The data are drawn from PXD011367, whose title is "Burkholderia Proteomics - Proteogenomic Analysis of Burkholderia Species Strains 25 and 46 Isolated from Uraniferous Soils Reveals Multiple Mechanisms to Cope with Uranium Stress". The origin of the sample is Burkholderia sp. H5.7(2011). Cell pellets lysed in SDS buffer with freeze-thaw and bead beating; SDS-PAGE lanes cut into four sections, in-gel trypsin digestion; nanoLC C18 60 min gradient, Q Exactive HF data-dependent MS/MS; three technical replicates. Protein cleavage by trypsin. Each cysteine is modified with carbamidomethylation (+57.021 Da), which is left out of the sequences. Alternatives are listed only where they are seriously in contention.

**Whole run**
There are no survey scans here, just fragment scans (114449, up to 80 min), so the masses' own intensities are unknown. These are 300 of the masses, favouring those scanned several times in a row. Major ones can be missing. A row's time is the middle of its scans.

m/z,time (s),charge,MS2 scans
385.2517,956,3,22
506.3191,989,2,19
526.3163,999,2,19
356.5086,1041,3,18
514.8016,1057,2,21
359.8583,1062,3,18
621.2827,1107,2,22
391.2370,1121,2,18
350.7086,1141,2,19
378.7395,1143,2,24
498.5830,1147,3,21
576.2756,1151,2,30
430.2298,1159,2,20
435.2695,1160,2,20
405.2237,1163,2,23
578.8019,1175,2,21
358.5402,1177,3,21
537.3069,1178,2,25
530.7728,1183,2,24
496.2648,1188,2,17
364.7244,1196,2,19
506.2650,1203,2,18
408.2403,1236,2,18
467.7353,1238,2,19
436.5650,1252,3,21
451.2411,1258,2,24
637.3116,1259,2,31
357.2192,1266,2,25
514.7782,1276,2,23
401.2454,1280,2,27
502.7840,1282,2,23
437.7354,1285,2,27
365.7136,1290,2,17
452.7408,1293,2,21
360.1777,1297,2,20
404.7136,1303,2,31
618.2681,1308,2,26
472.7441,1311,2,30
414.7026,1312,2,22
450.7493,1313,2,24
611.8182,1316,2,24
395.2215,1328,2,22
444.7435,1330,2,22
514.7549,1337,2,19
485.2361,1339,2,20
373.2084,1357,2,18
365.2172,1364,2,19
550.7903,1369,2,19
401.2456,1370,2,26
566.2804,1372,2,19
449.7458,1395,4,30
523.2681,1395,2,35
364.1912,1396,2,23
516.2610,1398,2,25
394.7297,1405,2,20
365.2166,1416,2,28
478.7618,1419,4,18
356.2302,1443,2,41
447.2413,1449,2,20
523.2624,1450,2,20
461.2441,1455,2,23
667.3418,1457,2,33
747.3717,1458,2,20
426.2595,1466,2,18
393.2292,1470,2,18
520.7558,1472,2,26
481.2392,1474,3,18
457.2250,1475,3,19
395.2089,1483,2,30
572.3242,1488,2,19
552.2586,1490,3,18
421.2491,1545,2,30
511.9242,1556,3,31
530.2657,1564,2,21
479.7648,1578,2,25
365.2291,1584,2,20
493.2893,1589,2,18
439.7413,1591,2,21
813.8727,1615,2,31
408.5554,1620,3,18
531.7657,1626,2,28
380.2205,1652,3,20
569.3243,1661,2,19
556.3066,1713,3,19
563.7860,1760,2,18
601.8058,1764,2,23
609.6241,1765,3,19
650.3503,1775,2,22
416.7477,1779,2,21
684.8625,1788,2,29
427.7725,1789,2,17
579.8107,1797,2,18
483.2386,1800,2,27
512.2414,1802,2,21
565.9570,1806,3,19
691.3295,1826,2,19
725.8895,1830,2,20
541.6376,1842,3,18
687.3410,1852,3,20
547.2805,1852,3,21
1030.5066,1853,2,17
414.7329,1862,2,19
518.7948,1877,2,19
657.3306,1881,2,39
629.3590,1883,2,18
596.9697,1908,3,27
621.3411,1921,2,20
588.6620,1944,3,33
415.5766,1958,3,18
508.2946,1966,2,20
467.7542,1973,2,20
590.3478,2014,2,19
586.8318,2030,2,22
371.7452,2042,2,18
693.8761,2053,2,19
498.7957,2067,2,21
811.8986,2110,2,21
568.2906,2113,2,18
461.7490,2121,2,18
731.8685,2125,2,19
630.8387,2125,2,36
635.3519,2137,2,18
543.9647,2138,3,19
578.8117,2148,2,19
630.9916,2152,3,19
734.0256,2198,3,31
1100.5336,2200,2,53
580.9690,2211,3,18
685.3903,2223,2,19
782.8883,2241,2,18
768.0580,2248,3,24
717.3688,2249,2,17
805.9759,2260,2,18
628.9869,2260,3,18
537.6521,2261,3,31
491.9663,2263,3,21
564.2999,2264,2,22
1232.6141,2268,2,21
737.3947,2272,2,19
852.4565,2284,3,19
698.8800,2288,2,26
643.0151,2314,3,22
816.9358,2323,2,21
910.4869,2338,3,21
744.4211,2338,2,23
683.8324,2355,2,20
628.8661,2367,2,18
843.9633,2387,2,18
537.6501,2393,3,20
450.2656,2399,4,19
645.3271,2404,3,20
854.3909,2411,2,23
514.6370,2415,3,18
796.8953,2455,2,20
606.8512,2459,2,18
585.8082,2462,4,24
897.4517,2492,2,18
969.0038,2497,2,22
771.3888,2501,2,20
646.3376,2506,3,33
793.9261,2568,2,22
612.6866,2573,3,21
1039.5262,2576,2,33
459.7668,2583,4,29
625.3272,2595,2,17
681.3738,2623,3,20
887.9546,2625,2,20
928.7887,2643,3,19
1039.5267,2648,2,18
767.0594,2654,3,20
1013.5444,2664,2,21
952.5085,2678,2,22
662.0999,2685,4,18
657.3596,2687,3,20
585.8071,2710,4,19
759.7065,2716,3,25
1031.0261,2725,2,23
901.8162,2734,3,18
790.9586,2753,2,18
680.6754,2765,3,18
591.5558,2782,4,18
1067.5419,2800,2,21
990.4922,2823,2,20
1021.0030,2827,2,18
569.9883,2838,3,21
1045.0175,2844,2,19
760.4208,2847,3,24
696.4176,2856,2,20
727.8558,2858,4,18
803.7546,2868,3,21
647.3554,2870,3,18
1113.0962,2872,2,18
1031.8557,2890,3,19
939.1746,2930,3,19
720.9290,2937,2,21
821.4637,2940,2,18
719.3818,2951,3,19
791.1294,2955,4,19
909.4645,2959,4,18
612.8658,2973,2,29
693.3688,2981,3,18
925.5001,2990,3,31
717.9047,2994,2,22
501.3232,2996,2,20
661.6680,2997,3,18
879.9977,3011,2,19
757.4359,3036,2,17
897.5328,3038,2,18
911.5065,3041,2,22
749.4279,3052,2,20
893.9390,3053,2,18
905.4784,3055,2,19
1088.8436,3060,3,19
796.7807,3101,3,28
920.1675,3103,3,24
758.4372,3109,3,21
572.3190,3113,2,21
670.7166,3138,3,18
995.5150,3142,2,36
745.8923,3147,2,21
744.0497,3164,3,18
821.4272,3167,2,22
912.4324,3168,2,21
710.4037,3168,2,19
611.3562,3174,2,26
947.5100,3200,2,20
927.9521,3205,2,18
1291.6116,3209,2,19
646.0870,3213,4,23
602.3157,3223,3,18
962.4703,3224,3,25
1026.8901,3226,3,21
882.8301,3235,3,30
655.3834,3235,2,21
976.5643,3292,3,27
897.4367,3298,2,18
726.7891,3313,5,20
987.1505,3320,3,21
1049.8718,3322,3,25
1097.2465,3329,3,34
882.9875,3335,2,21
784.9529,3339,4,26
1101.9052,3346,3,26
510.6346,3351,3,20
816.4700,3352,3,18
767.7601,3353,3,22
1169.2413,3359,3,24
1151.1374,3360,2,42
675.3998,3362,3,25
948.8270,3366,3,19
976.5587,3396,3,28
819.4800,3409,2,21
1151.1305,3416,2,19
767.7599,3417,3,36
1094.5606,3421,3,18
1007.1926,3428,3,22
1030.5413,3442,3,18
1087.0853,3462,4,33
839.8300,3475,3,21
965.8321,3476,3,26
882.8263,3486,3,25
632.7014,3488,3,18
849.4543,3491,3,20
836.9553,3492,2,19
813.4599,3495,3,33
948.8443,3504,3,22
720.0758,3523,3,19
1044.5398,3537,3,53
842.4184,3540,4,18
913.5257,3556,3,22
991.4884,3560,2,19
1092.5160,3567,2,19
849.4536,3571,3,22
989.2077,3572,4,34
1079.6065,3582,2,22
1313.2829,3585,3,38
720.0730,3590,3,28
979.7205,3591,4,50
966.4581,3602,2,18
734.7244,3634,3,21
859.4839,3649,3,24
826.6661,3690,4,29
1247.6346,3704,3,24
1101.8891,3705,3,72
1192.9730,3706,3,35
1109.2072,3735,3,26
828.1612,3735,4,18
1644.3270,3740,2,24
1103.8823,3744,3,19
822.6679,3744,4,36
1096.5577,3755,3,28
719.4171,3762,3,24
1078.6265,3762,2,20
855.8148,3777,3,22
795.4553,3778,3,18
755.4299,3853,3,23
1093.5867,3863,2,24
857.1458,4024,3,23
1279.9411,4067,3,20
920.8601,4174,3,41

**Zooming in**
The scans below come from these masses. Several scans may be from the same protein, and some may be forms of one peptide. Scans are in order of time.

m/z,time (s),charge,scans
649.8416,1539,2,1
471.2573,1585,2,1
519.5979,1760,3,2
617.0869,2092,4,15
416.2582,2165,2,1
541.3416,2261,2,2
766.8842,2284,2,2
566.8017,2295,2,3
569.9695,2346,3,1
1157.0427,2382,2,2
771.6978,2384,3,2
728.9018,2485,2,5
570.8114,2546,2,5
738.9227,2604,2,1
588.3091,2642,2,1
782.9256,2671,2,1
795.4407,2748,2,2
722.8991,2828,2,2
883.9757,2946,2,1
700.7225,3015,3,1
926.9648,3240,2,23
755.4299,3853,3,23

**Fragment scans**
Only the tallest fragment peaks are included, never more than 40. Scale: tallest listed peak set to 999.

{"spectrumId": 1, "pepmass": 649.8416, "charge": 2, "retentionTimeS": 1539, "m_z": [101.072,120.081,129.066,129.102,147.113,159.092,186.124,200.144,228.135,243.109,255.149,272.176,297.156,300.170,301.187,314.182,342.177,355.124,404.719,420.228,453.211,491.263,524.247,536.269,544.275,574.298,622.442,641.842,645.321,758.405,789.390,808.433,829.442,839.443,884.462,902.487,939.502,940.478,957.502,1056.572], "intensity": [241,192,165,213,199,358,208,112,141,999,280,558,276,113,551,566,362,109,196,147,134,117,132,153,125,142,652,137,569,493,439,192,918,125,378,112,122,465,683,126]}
Call: AGNVQAITQDGPK [0.99]
From: Extracellular solute-binding protein (fliY_9, A0AAE8NKY7, Burkholderia cepacia)
Ions assigned: 147.113 -> y1; 301.187 -> y3; 544.275 -> y5; 645.321 -> y6; 758.405 -> y7; 829.442 -> y8; 957.502 -> y9; 1056.572 -> y10; 129.066 -> b2; 243.109 -> b3; 342.177 -> b4; 129.102 -> y1-H2O; 940.478 -> y9-NH3; 453.211 -> b5-NH3; 524.247 -> b6-NH3; 101.072 -> a2; 314.182 -> a4; 228.135 -> internal-VQ

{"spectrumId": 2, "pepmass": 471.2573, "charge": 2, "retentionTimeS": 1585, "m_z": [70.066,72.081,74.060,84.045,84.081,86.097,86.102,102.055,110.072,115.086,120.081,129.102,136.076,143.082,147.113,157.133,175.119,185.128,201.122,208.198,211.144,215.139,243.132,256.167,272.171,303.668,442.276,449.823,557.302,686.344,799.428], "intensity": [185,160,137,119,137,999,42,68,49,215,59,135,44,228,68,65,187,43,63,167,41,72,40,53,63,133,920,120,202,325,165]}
Call: AALEDPAVR [0.99]
From: Cytochrome C biogenesis protein ResB (C5615_19275, A0A2S8IPV5, Burkholderia cepacia)
Ions assigned: 175.119 -> y1; 442.276 -> y4; 557.302 -> y5; 686.344 -> y6; 799.428 -> y7; 143.082 -> b2; 256.167 -> b3; 115.086 -> a2; 157.133 -> internal-AL-CO; 185.128 -> internal-AL; 215.139 -> internal-LE-CO; 243.132 -> internal-LE; 70.066 -> immonium P; 72.081 -> immonium V; 84.045 -> immonium E-H2O; 86.097 -> immonium L/I; 102.055 -> immonium E

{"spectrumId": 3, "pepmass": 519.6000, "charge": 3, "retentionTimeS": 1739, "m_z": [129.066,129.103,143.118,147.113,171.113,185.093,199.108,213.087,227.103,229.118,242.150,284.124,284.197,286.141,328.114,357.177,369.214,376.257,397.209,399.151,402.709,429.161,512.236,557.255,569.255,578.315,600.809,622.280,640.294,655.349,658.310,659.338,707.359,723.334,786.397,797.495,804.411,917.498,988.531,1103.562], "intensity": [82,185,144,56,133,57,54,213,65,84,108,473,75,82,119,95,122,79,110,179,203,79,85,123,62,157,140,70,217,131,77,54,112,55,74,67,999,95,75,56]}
Call: AGLDPDALPESDKTK [0.99]
From: Nitronate monooxygenase family protein (DM43_5784, A0AA88Z8A6, Burkholderia cepacia)
Ions assigned: 147.113 -> y1; 376.257 -> y3; 578.315 -> y5; 707.359 -> y6; 804.411 -> y7; 402.709 -> y7²⁺; 917.498 -> y8; 988.531 -> y9; 1103.562 -> y10; 600.809 -> y11²⁺; 129.066 -> b2; 242.150 -> b3; 357.177 -> b4; 569.255 -> b6; 640.294 -> b7; 129.103 -> y1-H2O; 786.397 -> y7-H2O; 622.280 -> b7-H2O; 143.118 -> internal-GL-CO; 171.113 -> internal-GL; 185.093 -> internal-DP-CO; 199.108 -> internal-PE-CO; 213.087 -> internal-DP; 227.103 -> internal-PE; 229.118 -> internal-LD; 284.124 -> internal-PDA; 286.141 -> internal-GLD; 328.114 -> internal-DPD; 397.209 -> internal-PDAL; 399.151 -> internal-DPDA; 429.161 -> internal-PESD; 557.255 -> internal-PESDK; 658.310 -> internal-PESDKT

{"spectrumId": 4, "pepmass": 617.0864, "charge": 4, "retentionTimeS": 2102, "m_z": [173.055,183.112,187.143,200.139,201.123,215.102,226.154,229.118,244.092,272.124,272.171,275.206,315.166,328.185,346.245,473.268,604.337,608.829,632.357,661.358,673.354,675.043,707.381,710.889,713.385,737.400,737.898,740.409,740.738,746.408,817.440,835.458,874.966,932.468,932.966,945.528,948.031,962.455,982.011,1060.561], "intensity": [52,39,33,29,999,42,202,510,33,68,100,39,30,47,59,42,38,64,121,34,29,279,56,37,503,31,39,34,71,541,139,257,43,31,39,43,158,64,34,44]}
Call: not identified

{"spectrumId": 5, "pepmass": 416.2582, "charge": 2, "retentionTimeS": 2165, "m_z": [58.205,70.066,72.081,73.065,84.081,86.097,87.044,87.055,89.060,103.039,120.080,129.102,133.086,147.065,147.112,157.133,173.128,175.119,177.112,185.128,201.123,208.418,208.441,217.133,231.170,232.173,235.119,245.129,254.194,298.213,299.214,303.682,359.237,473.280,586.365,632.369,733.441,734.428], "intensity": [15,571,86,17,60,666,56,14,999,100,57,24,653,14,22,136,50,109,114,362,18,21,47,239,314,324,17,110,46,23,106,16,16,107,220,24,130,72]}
Call: unidentified

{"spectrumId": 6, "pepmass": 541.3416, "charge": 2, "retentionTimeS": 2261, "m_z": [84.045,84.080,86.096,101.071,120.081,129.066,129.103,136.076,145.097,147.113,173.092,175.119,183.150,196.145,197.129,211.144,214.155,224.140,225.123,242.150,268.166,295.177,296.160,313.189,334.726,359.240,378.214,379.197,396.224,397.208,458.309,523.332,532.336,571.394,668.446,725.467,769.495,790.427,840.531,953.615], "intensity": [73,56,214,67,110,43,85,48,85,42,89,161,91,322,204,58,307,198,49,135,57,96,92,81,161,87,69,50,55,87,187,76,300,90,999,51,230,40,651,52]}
Call: QLATPIVALR [0.99]
From: 2-alkenal reductase (C5615_18975, A0A2S8IPG1, Burkholderia cepacia)
Ions assigned: 175.119 -> y1; 359.240 -> y3; 458.309 -> y4; 571.394 -> y5; 668.446 -> y6; 334.726 -> y6²⁺; 769.495 -> y7; 840.531 -> y8; 953.615 -> y9; 242.150 -> b2; 313.189 -> b3; 224.140 -> b2-H2O; 225.123 -> b2-NH3; 295.177 -> b3-H2O; 296.160 -> b3-NH3; 396.224 -> b4-H2O; 397.208 -> b4-NH3; 101.071 -> a1; 214.155 -> a2; 532.336 -> precursor-H2O²⁺; 145.097 -> internal-AT-CO; 173.092 -> internal-AT; 183.150 -> internal-PI-CO; 211.144 -> internal-PI; 84.045 -> immonium Q-NH3; 86.096 -> immonium L/I

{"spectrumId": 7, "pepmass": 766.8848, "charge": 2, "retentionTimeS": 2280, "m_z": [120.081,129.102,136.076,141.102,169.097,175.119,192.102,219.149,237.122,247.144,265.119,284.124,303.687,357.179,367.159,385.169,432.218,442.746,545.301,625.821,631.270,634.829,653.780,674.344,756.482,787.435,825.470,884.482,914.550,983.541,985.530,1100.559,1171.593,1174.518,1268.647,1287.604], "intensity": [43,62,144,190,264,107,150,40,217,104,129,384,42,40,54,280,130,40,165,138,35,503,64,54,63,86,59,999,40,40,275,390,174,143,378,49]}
Call: YTPADTPLEIGAQ[Deamidated]R [0.95]
From: histidine kinase (WI38_13745, A0A102JSB4, Burkholderia ubonensis)
Ions assigned: 175.119 -> y1; 432.218 -> y4; 545.301 -> y5; 674.344 -> y6; 787.435 -> y7; 884.482 -> y8; 442.746 -> y8²⁺; 985.530 -> y9; 1100.559 -> y10; 1171.593 -> y11; 1268.647 -> y12; 634.829 -> y12²⁺; 265.119 -> b2; 625.821 -> y12-H2O²⁺; 631.270 -> b6-H2O; 237.122 -> a2; 141.102 -> internal-PA-CO; 169.097 -> internal-PA; 284.124 -> internal-PAD; 385.169 -> internal-TPAD; 136.076 -> immonium Y

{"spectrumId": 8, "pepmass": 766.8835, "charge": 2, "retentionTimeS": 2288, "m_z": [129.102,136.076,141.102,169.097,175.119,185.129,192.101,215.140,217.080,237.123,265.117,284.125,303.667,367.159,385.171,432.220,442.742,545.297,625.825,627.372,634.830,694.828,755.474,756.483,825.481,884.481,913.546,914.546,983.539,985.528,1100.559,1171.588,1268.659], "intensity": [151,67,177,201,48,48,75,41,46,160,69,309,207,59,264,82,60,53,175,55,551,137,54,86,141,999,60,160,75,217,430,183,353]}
Same precursor as scan 7 and at about the same time. The peaks in common include that scan's y5, y8, y8²⁺, y9, y10, y11, y12 and y12²⁺.
Call: YTPADTPLEIGAQ[Deamidated]R [0.95]
From: histidine kinase (WI38_13745, A0A102JSB4, Burkholderia ubonensis)
Ions assigned: 175.119 -> y1; 432.220 -> y4; 545.297 -> y5; 884.481 -> y8; 442.742 -> y8²⁺; 985.528 -> y9; 1100.559 -> y10; 1171.588 -> y11; 1268.659 -> y12; 634.830 -> y12²⁺; 265.117 -> b2; 625.825 -> y12-H2O²⁺; 237.123 -> a2; 141.102 -> internal-PA-CO; 169.097 -> internal-PA; 217.080 -> internal-DT; 284.125 -> internal-PAD; 385.171 -> internal-TPAD; 136.076 -> immonium Y

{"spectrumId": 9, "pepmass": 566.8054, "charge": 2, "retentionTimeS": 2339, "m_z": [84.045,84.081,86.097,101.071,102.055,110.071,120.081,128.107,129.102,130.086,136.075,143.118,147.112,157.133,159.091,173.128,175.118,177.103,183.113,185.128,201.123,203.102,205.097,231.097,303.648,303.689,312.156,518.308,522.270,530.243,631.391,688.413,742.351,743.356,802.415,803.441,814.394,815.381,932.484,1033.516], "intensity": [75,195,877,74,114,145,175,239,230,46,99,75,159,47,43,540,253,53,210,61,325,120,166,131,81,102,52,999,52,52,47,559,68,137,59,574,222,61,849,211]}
Call: VTEDGLPFVR [0.99]
From: histidine kinase (WI38_13745, A0A102JSB4, Burkholderia ubonensis)
Ions assigned: 175.118 -> y1; 518.308 -> y4; 631.391 -> y5; 688.413 -> y6; 803.441 -> y7; 932.484 -> y8; 201.123 -> b2; 183.113 -> b2-H2O; 312.156 -> b3-H2O; 173.128 -> a2; 203.102 -> internal-TE-CO; 231.097 -> internal-TE; 84.045 -> immonium E-H2O; 86.097 -> immonium L/I; 102.055 -> immonium E; 120.081 -> immonium F

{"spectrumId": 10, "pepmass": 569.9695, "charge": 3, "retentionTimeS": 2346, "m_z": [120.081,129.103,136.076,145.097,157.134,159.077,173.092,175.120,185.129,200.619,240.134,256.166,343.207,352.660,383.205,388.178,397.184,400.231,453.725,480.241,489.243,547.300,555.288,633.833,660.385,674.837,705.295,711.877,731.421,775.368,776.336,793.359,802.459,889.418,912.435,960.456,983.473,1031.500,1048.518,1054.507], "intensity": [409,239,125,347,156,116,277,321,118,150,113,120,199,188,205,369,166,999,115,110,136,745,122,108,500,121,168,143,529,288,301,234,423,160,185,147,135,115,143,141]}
Call: QAANHAEALAAIFPGAR [0.90]
From: Ornithine cyclodeaminase (WT26_27980, A0A1B4Q0K0, Burkholderia cepacia)
Ions assigned: 175.120 -> y1; 400.231 -> y4; 200.619 -> y4²⁺; 547.300 -> y5; 660.385 -> y6; 731.421 -> y7; 802.459 -> y8; 793.359 -> b8; 397.184 -> b8²⁺; 453.725 -> b9²⁺; 489.243 -> b10²⁺; 1048.518 -> b11; 383.205 -> y4-NH3; 705.295 -> b7-NH3; 352.660 -> b7-H2O²⁺; 776.336 -> b8-NH3; 388.178 -> b8-H2O²⁺; 889.418 -> b9-NH3; 960.456 -> b10-NH3; 480.241 -> b10-H2O²⁺; 1031.500 -> b11-NH3; 157.134 -> internal-AL-CO; 185.129 -> internal-AL; 256.166 -> internal-ALA; 120.081 -> immonium F

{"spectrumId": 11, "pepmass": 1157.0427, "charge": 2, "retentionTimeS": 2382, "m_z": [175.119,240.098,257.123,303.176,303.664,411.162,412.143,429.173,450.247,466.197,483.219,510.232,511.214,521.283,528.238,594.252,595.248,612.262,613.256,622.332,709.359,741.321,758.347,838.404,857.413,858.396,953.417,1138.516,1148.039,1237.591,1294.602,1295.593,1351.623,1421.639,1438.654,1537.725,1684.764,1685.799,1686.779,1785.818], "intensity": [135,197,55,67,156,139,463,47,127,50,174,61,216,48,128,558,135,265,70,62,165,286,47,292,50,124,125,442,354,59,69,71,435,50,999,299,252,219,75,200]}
Call: QQGDVTFVSGGVGQDESTAFQR [0.99]
From: Carboxypeptidase regulator (WI38_21445, A0A102IDT2, Burkholderia ubonensis)
Ions assigned: 175.119 -> y1; 303.176 -> y2; 450.247 -> y3; 521.283 -> y4; 622.332 -> y5; 709.359 -> y6; 838.404 -> y7; 953.417 -> y8; 1138.516 -> y10; 1237.591 -> y11; 1294.602 -> y12; 1351.623 -> y13; 1438.654 -> y14; 1537.725 -> y15; 1684.764 -> y16; 1785.818 -> y17; 257.123 -> b2; 429.173 -> b4; 528.238 -> b5; 1421.639 -> y14-NH3; 240.098 -> b2-NH3; 411.162 -> b4-H2O; 412.143 -> b4-NH3; 510.232 -> b5-H2O; 511.214 -> b5-NH3; 612.262 -> b6-NH3; 758.347 -> b7-H2O; 857.413 -> b8-H2O; 858.396 -> b8-NH3; 1148.039 -> precursor-H2O²⁺

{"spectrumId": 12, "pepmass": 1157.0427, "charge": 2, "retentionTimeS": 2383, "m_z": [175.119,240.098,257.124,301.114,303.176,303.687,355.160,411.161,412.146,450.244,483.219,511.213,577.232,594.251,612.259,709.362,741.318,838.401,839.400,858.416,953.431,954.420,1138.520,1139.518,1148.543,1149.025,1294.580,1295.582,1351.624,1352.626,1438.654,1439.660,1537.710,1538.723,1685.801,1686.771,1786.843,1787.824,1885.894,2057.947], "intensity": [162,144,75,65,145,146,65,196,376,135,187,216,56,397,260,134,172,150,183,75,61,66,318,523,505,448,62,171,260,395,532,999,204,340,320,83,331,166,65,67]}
The same precursor as scan 11 and at about the same time. Shared peaks include scan 11's y6, y7, y8, y10, y12, y13, y14 and y15.
Call: QQGDVTFVSGGVGQDESTAFQR [0.99]
From: Carboxypeptidase regulator (WI38_21445, A0A102IDT2, Burkholderia ubonensis)
Ions assigned: 175.119 -> y1; 303.176 -> y2; 450.244 -> y3; 709.362 -> y6; 838.401 -> y7; 953.431 -> y8; 1138.520 -> y10; 1294.580 -> y12; 1351.624 -> y13; 1438.654 -> y14; 1537.710 -> y15; 257.124 -> b2; 240.098 -> b2-NH3; 411.161 -> b4-H2O; 412.146 -> b4-NH3; 511.213 -> b5-NH3; 612.259 -> b6-NH3; 1148.543 -> precursor-NH3²⁺; 301.114 -> internal-QGD; 1352.626 -> y13 isotope; 1538.723 -> y15 isotope

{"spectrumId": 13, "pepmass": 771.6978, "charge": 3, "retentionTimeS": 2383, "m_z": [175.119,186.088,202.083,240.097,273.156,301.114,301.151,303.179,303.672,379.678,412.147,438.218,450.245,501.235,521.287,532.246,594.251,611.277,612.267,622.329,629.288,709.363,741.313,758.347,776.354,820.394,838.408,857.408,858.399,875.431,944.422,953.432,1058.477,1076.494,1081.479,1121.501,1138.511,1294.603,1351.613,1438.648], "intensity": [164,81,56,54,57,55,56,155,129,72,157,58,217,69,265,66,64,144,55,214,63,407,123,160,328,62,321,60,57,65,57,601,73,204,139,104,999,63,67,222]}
The same neutral mass as scan 11, in a different charge state and at about the same time. The peaks in common include scan 11's y5, y6, y7, y8, y10, y12, y13 and y14.
Call: QQGDVTFVSGGVGQDESTAFQR [0.99]
From: Carboxypeptidase regulator (WI38_21445, A0A102IDT2, Burkholderia ubonensis)
Ions assigned: 175.119 -> y1; 303.179 -> y2; 450.245 -> y3; 521.287 -> y4; 622.329 -> y5; 709.363 -> y6; 838.408 -> y7; 953.432 -> y8; 1081.479 -> y9; 1138.511 -> y10; 1294.603 -> y12; 1351.613 -> y13; 1438.648 -> y14; 629.288 -> b6; 776.354 -> b7; 875.431 -> b8; 1076.494 -> b11; 820.394 -> y7-H2O; 532.246 -> y9-H2O²⁺; 1121.501 -> y10-NH3; 240.097 -> b2-NH3; 412.147 -> b4-NH3; 611.277 -> b6-H2O; 612.267 -> b6-NH3; 758.347 -> b7-H2O; 857.408 -> b8-H2O; 858.399 -> b8-NH3; 1058.477 -> b11-H2O; 186.088 -> internal-QG; 202.083 -> internal-SGG; 301.114 -> internal-QGD; 301.151 -> internal-VSGG

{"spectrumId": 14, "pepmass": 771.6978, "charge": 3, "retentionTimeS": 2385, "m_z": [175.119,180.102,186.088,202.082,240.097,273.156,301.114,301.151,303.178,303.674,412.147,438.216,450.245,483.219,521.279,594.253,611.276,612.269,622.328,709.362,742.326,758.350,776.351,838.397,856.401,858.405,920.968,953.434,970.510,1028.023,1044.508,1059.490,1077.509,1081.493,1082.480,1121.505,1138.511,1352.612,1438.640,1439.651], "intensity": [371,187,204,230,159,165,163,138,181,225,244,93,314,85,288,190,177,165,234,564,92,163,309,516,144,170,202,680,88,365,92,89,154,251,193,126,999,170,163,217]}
Same precursor as scan 13 and at about the same time. The peaks in common include that scan's y4, y5, y6, y7, y8, y9, y10 and y14.
Call: QQGDVTFVSGGVGQDESTAFQR [0.99]
From: Carboxypeptidase regulator (WI38_21445, A0A102IDT2, Burkholderia ubonensis)
Ions assigned: 175.119 -> y1; 303.178 -> y2; 450.245 -> y3; 521.279 -> y4; 622.328 -> y5; 709.362 -> y6; 838.397 -> y7; 953.434 -> y8; 1081.493 -> y9; 1138.511 -> y10; 1438.640 -> y14; 776.351 -> b7; 1121.505 -> y10-NH3; 240.097 -> b2-NH3; 412.147 -> b4-NH3; 611.276 -> b6-H2O; 612.269 -> b6-NH3; 758.350 -> b7-H2O; 858.405 -> b8-NH3; 1059.490 -> b11-NH3; 186.088 -> internal-QG; 202.082 -> internal-SGG; 301.114 -> internal-QGD; 301.151 -> internal-VSGG; 1439.651 -> y14 isotope

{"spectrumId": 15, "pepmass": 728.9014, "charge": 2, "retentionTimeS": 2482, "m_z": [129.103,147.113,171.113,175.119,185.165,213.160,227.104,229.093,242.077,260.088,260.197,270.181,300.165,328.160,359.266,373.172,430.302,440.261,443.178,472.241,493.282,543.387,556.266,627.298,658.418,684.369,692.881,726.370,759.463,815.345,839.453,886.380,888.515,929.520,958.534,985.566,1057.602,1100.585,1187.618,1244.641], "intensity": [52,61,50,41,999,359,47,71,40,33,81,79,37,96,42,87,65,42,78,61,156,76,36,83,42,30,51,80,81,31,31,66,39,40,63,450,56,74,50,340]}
Call: VIGSDPETDLAVLK [0.99]
From: 2-alkenal reductase (C5615_18975, A0A2S8IPG1, Burkholderia cepacia)
Ions assigned: 147.113 -> y1; 260.197 -> y2; 359.266 -> y3; 430.302 -> y4; 543.387 -> y5; 658.418 -> y6; 759.463 -> y7; 985.566 -> y9; 493.282 -> y9²⁺; 1100.585 -> y10; 1187.618 -> y11; 1244.641 -> y12; 213.160 -> b2; 270.181 -> b3; 472.241 -> b5; 129.103 -> y1-H2O; 185.165 -> a2; 171.113 -> internal-IG; 227.104 -> internal-PE; 242.077 -> internal-GSD-H2O; 260.088 -> internal-GSD; 373.172 -> internal-IGSD; 443.178 -> internal-DPET; 556.266 -> internal-PETDL; 627.298 -> internal-PETDLA

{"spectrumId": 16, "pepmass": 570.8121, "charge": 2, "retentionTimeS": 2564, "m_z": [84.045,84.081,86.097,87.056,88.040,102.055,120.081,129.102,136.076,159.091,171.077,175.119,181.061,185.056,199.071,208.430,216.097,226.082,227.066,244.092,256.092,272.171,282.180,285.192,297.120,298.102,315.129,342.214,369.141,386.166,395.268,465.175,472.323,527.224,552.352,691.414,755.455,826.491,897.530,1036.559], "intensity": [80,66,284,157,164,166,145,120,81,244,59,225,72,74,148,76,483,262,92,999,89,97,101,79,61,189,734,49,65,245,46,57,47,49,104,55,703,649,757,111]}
Call: NEAAWPLALR [0.99]
From: Carboxypeptidase regulator (WI38_21445, A0A102IDT2, Burkholderia ubonensis)
Ions assigned: 175.119 -> y1; 472.323 -> y4; 285.192 -> y5²⁺; 755.455 -> y6; 826.491 -> y7; 897.530 -> y8; 244.092 -> b2; 315.129 -> b3; 386.166 -> b4; 342.214 -> y3-NH3; 552.352 -> y5-NH3; 226.082 -> b2-H2O; 227.066 -> b2-NH3; 297.120 -> b3-H2O; 298.102 -> b3-NH3; 369.141 -> b4-NH3; 87.056 -> a1; 216.097 -> a2; 282.180 -> internal-PLA; 395.268 -> internal-PLAL; 84.045 -> immonium E-H2O; 86.097 -> immonium L/I; 102.055 -> immonium E; 159.091 -> immonium W

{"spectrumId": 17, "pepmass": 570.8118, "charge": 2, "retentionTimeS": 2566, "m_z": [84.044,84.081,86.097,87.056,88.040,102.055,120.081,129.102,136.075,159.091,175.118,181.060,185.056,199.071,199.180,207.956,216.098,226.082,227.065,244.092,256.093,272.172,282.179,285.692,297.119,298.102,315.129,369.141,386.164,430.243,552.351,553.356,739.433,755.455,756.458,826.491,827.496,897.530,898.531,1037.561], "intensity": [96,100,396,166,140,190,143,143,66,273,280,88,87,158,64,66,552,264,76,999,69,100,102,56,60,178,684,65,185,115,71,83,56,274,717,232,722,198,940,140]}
Same precursor as scan 16 and at about the same time. Recurring here: scan 16's b2, b3, b4, y1, y6, y7 and y8.
Call: NEAAWPLALR [0.90]
From: Carboxypeptidase regulator (WI38_21445, A0A102IDT2, Burkholderia ubonensis)
Ions assigned: 175.118 -> y1; 755.455 -> y6; 826.491 -> y7; 897.530 -> y8; 244.092 -> b2; 315.129 -> b3; 386.164 -> b4; 552.351 -> y5-NH3; 226.082 -> b2-H2O; 227.065 -> b2-NH3; 297.119 -> b3-H2O; 298.102 -> b3-NH3; 369.141 -> b4-NH3; 87.056 -> a1; 216.098 -> a2; 282.179 -> internal-PLA; 84.044 -> immonium E-H2O; 86.097 -> immonium L/I; 102.055 -> immonium E; 159.091 -> immonium W

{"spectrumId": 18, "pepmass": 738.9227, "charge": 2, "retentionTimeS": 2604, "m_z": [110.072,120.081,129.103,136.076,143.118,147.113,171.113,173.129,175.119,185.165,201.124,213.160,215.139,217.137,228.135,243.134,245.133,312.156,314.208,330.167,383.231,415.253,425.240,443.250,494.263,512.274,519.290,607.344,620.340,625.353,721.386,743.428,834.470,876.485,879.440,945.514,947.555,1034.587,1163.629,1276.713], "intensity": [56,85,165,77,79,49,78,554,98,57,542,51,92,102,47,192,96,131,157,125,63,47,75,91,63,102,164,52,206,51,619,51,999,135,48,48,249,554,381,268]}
Call: TVLESIITTGSVTR [0.99]
From: 2-alkenal reductase (C5615_18975, A0A2S8IPG1, Burkholderia cepacia)
Ions assigned: 175.119 -> y1; 519.290 -> y5; 620.340 -> y6; 721.386 -> y7; 834.470 -> y8; 947.555 -> y9; 1034.587 -> y10; 1163.629 -> y11; 1276.713 -> y12; 201.124 -> b2; 314.208 -> b3; 443.250 -> b4; 425.240 -> b4-H2O; 512.274 -> b5-H2O; 625.353 -> b6-H2O; 173.129 -> a2; 415.253 -> a4; 185.165 -> internal-VL-CO; 213.160 -> internal-VL; 215.139 -> internal-IT; 243.134 -> internal-LE; 312.156 -> internal-LES-H2O; 330.167 -> internal-LES

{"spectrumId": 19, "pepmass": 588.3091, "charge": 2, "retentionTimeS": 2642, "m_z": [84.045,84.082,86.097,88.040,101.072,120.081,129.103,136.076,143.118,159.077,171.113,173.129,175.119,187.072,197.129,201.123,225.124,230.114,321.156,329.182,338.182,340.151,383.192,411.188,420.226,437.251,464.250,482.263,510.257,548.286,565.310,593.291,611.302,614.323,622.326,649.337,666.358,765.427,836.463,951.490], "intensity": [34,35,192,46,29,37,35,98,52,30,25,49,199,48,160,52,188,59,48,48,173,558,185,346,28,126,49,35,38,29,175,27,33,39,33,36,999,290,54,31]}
Call: unknown

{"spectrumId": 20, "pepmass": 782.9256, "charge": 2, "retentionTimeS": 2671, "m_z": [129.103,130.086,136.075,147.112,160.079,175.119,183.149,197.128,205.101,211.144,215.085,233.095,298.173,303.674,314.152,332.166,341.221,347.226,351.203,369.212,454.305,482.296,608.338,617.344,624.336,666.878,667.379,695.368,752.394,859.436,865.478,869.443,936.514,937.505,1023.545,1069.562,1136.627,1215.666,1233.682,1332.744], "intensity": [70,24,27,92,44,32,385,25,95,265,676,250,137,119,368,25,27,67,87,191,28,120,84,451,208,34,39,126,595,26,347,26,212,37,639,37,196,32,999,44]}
Call: MTVPLSALGAGGYTVK [0.99]
From: Copper resistance protein CopC (WM16_03380, A0A119V099, Burkholderia ubonensis)
Ions assigned: 147.112 -> y1; 347.226 -> y3; 624.336 -> y6; 695.368 -> y7; 752.394 -> y8; 865.478 -> y9; 936.514 -> y10; 1023.545 -> y11; 1136.627 -> y12; 1233.682 -> y13; 617.344 -> y13²⁺; 1332.744 -> y14; 666.878 -> y14²⁺; 233.095 -> b2; 332.166 -> b3; 129.103 -> y1-H2O; 130.086 -> y1-NH3; 1215.666 -> y13-H2O; 608.338 -> y13-H2O²⁺; 215.085 -> b2-H2O; 314.152 -> b3-H2O; 205.101 -> a2; 183.149 -> internal-PL-CO; 197.128 -> internal-VP; 211.144 -> internal-PL; 298.173 -> internal-TVP; 369.212 -> internal-PLSA; 482.296 -> internal-PLSAL; 136.075 -> immonium Y; 667.379 -> y14²⁺ isotope

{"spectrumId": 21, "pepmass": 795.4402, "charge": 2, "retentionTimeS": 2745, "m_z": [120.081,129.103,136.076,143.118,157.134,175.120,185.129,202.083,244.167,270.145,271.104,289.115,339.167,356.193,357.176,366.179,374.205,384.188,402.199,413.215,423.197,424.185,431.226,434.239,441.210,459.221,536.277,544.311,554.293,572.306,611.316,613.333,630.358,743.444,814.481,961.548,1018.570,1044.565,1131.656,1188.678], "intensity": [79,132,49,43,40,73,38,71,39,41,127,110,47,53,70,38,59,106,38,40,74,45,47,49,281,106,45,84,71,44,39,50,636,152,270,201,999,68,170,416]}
Call: SGGSLGIGFAIPVSTAR [0.99]
From: 2-alkenal reductase (C5615_18975, A0A2S8IPG1, Burkholderia cepacia)
Ions assigned: 175.120 -> y1; 434.239 -> y4; 630.358 -> y6; 743.444 -> y7; 814.481 -> y8; 961.548 -> y9; 1018.570 -> y10; 1131.656 -> y11; 1188.678 -> y12; 202.083 -> b3; 289.115 -> b4; 402.199 -> b5; 459.221 -> b6; 572.306 -> b7; 613.333 -> y6-NH3; 271.104 -> b4-H2O; 384.188 -> b5-H2O; 441.210 -> b6-H2O; 554.293 -> b7-H2O; 611.316 -> b8-H2O; 374.205 -> a5; 431.226 -> a6; 544.311 -> a7; 157.134 -> internal-AI-CO; 185.129 -> internal-AI; 120.081 -> immonium F

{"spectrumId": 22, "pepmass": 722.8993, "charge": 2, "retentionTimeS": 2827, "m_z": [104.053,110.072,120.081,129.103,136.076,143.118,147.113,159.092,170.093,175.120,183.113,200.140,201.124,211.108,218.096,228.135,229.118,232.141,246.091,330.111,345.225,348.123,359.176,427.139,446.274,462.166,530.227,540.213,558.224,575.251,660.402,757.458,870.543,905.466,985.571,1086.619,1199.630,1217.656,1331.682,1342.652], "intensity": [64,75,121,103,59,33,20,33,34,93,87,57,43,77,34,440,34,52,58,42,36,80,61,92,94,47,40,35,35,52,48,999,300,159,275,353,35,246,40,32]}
Call: INMTDLPTITLGR [0.99]
From: a variant or close relative of 2-alkenal reductase (C5615_18975, A0A2S8IPG1, Burkholderia cepacia)
Ions assigned: 175.120 -> y1; 232.141 -> y2; 345.225 -> y3; 446.274 -> y4; 660.402 -> y6; 757.458 -> y7; 870.543 -> y8; 985.571 -> y9; 1086.619 -> y10; 1217.656 -> y11; 228.135 -> b2; 359.176 -> b3; 575.251 -> b5; 211.108 -> b2-NH3; 558.224 -> b5-NH3; 200.140 -> a2; 201.124 -> internal-DL-CO; 218.096 -> internal-NM-CO; 229.118 -> internal-DL; 246.091 -> internal-NM; 330.111 -> internal-MTD-H2O; 348.123 -> internal-MTD; 462.166 -> internal-NMTD; 104.053 -> immonium M

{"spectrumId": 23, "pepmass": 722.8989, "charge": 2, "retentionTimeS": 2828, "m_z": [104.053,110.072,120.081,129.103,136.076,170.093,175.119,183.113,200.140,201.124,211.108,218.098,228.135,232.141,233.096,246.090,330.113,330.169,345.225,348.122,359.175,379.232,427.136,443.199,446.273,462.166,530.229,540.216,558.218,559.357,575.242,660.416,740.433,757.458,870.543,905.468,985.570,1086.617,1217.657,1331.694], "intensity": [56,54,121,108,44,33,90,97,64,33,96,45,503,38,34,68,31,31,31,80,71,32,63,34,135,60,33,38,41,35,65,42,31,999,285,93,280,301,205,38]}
The same precursor as scan 22 and at about the same time. Shared peaks include scan 22's y2, y3, y4, y7, y8, y9, y10 and y11.
Call: INMTDLPTITLGR [0.99]
From: a variant or close relative of 2-alkenal reductase (C5615_18975, A0A2S8IPG1, Burkholderia cepacia)
Ions assigned: 175.119 -> y1; 232.141 -> y2; 345.225 -> y3; 446.273 -> y4; 559.357 -> y5; 757.458 -> y7; 379.232 -> y7²⁺; 870.543 -> y8; 985.570 -> y9; 1086.617 -> y10; 1217.657 -> y11; 1331.694 -> y12; 228.135 -> b2; 359.175 -> b3; 740.433 -> y7-NH3; 211.108 -> b2-NH3; 443.199 -> b4-NH3; 558.218 -> b5-NH3; 200.140 -> a2; 218.098 -> internal-NM-CO; 233.096 -> internal-MT; 246.090 -> internal-NM; 330.113 -> internal-MTD-H2O; 330.169 -> internal-TDL; 348.122 -> internal-MTD; 462.166 -> internal-NMTD; 104.053 -> immonium M

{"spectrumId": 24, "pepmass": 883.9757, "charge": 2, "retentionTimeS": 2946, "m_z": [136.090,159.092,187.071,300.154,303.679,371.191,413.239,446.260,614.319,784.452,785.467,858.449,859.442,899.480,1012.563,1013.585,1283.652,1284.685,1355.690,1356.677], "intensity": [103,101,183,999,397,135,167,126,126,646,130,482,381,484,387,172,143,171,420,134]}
Call: DALLAGDVIDGPAIVAEK [0.90]
From: 5-oxoprolinase (WJ96_25565, A0AAW3MLN2, Burkholderia ubonensis)
Ions assigned: 446.260 -> y4; 784.452 -> y8; 899.480 -> y9; 1012.563 -> y10; 187.071 -> b2; 300.154 -> b3; 413.239 -> b4

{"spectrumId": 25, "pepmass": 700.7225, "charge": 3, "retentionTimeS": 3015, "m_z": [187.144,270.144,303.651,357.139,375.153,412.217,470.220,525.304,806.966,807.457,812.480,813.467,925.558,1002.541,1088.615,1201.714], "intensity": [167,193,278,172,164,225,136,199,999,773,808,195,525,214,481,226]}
Call: GTDTLPATAALYLPLKAPMR [0.90]
From: histidine kinase (WI38_13745, A0A102JSB4, Burkholderia ubonensis)
Ions assigned: 812.480 -> y7; 925.558 -> y8; 1088.615 -> y9; 1201.714 -> y10; 806.966 -> y15²⁺; 375.153 -> b4; 357.139 -> b4-H2O; 470.220 -> b5-H2O; 270.144 -> internal-PAT; 412.217 -> internal-PATAA; 525.304 -> internal-PATAAL

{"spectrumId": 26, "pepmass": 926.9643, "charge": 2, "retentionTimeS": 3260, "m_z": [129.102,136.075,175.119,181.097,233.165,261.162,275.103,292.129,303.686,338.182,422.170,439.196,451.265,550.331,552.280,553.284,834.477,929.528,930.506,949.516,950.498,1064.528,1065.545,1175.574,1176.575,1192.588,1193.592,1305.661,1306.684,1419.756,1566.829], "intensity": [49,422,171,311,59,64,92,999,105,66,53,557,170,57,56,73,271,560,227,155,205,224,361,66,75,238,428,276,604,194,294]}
Call: unassigned

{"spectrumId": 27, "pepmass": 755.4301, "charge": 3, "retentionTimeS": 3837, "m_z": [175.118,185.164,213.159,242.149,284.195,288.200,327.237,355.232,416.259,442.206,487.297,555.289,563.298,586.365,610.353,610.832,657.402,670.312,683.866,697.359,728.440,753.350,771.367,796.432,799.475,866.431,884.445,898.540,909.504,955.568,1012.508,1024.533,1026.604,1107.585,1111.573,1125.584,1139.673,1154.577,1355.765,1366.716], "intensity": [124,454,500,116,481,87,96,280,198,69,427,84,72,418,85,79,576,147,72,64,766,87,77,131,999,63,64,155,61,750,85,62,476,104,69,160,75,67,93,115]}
Call: no peptide assigned

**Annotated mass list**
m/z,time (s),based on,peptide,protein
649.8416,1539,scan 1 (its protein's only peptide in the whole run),AGNVQAITQDGPK,Extracellular solute-binding protein (A0AAE8NKY7) (rests on one peptide)
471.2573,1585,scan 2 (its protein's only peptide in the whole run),AALEDPAVR,Cytochrome C biogenesis protein ResB (A0A2S8IPV5) (rests on one peptide)
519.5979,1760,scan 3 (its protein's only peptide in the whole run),AGLDPDALPESDKTK,Nitronate monooxygenase family protein (A0AA88Z8A6) (rests on one peptide)
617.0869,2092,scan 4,unknown,-
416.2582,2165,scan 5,unknown,-
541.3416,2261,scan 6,QLATPIVALR,2-alkenal reductase (A0A2S8IPG1)
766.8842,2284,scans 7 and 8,YTPADTPLEIGAQ[Deamidated]R,histidine kinase (A0A102JSB4)
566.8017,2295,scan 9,VTEDGLPFVR,histidine kinase (A0A102JSB4)
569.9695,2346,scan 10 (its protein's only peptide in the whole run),QAANHAEALAAIFPGAR,Ornithine cyclodeaminase (A0A1B4Q0K0) (rests on one peptide)
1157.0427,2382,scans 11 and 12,QQGDVTFVSGGVGQDESTAFQR,Carboxypeptidase regulator (A0A102IDT2)
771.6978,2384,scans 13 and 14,QQGDVTFVSGGVGQDESTAFQR,Carboxypeptidase regulator (A0A102IDT2)
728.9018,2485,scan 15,VIGSDPETDLAVLK,2-alkenal reductase (A0A2S8IPG1)
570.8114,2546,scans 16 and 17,NEAAWPLALR,Carboxypeptidase regulator (A0A102IDT2)
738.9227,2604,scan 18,TVLESIITTGSVTR,2-alkenal reductase (A0A2S8IPG1)
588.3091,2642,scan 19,unknown,-
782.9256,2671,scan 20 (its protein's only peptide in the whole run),MTVPLSALGAGGYTVK,Copper resistance protein CopC (A0A119V099) (rests on one peptide)
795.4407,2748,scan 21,SGGSLGIGFAIPVSTAR,2-alkenal reductase (A0A2S8IPG1)
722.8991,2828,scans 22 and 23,INMTDLPTITLGR,a variant or close relative of 2-alkenal reductase (A0A2S8IPG1)
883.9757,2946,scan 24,DALLAGDVIDGPAIVAEK,5-oxoprolinase (A0AAW3MLN2)
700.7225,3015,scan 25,GTDTLPATAALYLPLKAPMR,histidine kinase (A0A102JSB4)
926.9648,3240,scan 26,unknown,-
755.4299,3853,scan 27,unknown,-

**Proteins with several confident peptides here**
- Scans 6, 15, 18, 21, 22 and 23: 5 peptides of 2-alkenal reductase (C5615_18975, A0A2S8IPG1, Burkholderia cepacia) or of its close relatives.
- Scans 7, 8, 9 and 25: 3 peptides of histidine kinase (WI38_13745, A0A102JSB4, Burkholderia ubonensis). These scans cover residues 603-622 and 819-842 of its 951 residues.
- Scans 11, 12, 13, 14, 16 and 17: 2 peptides of Carboxypeptidase regulator (WI38_21445, A0A102IDT2, Burkholderia ubonensis). These scans cover residues 39-70 of its 145 residues.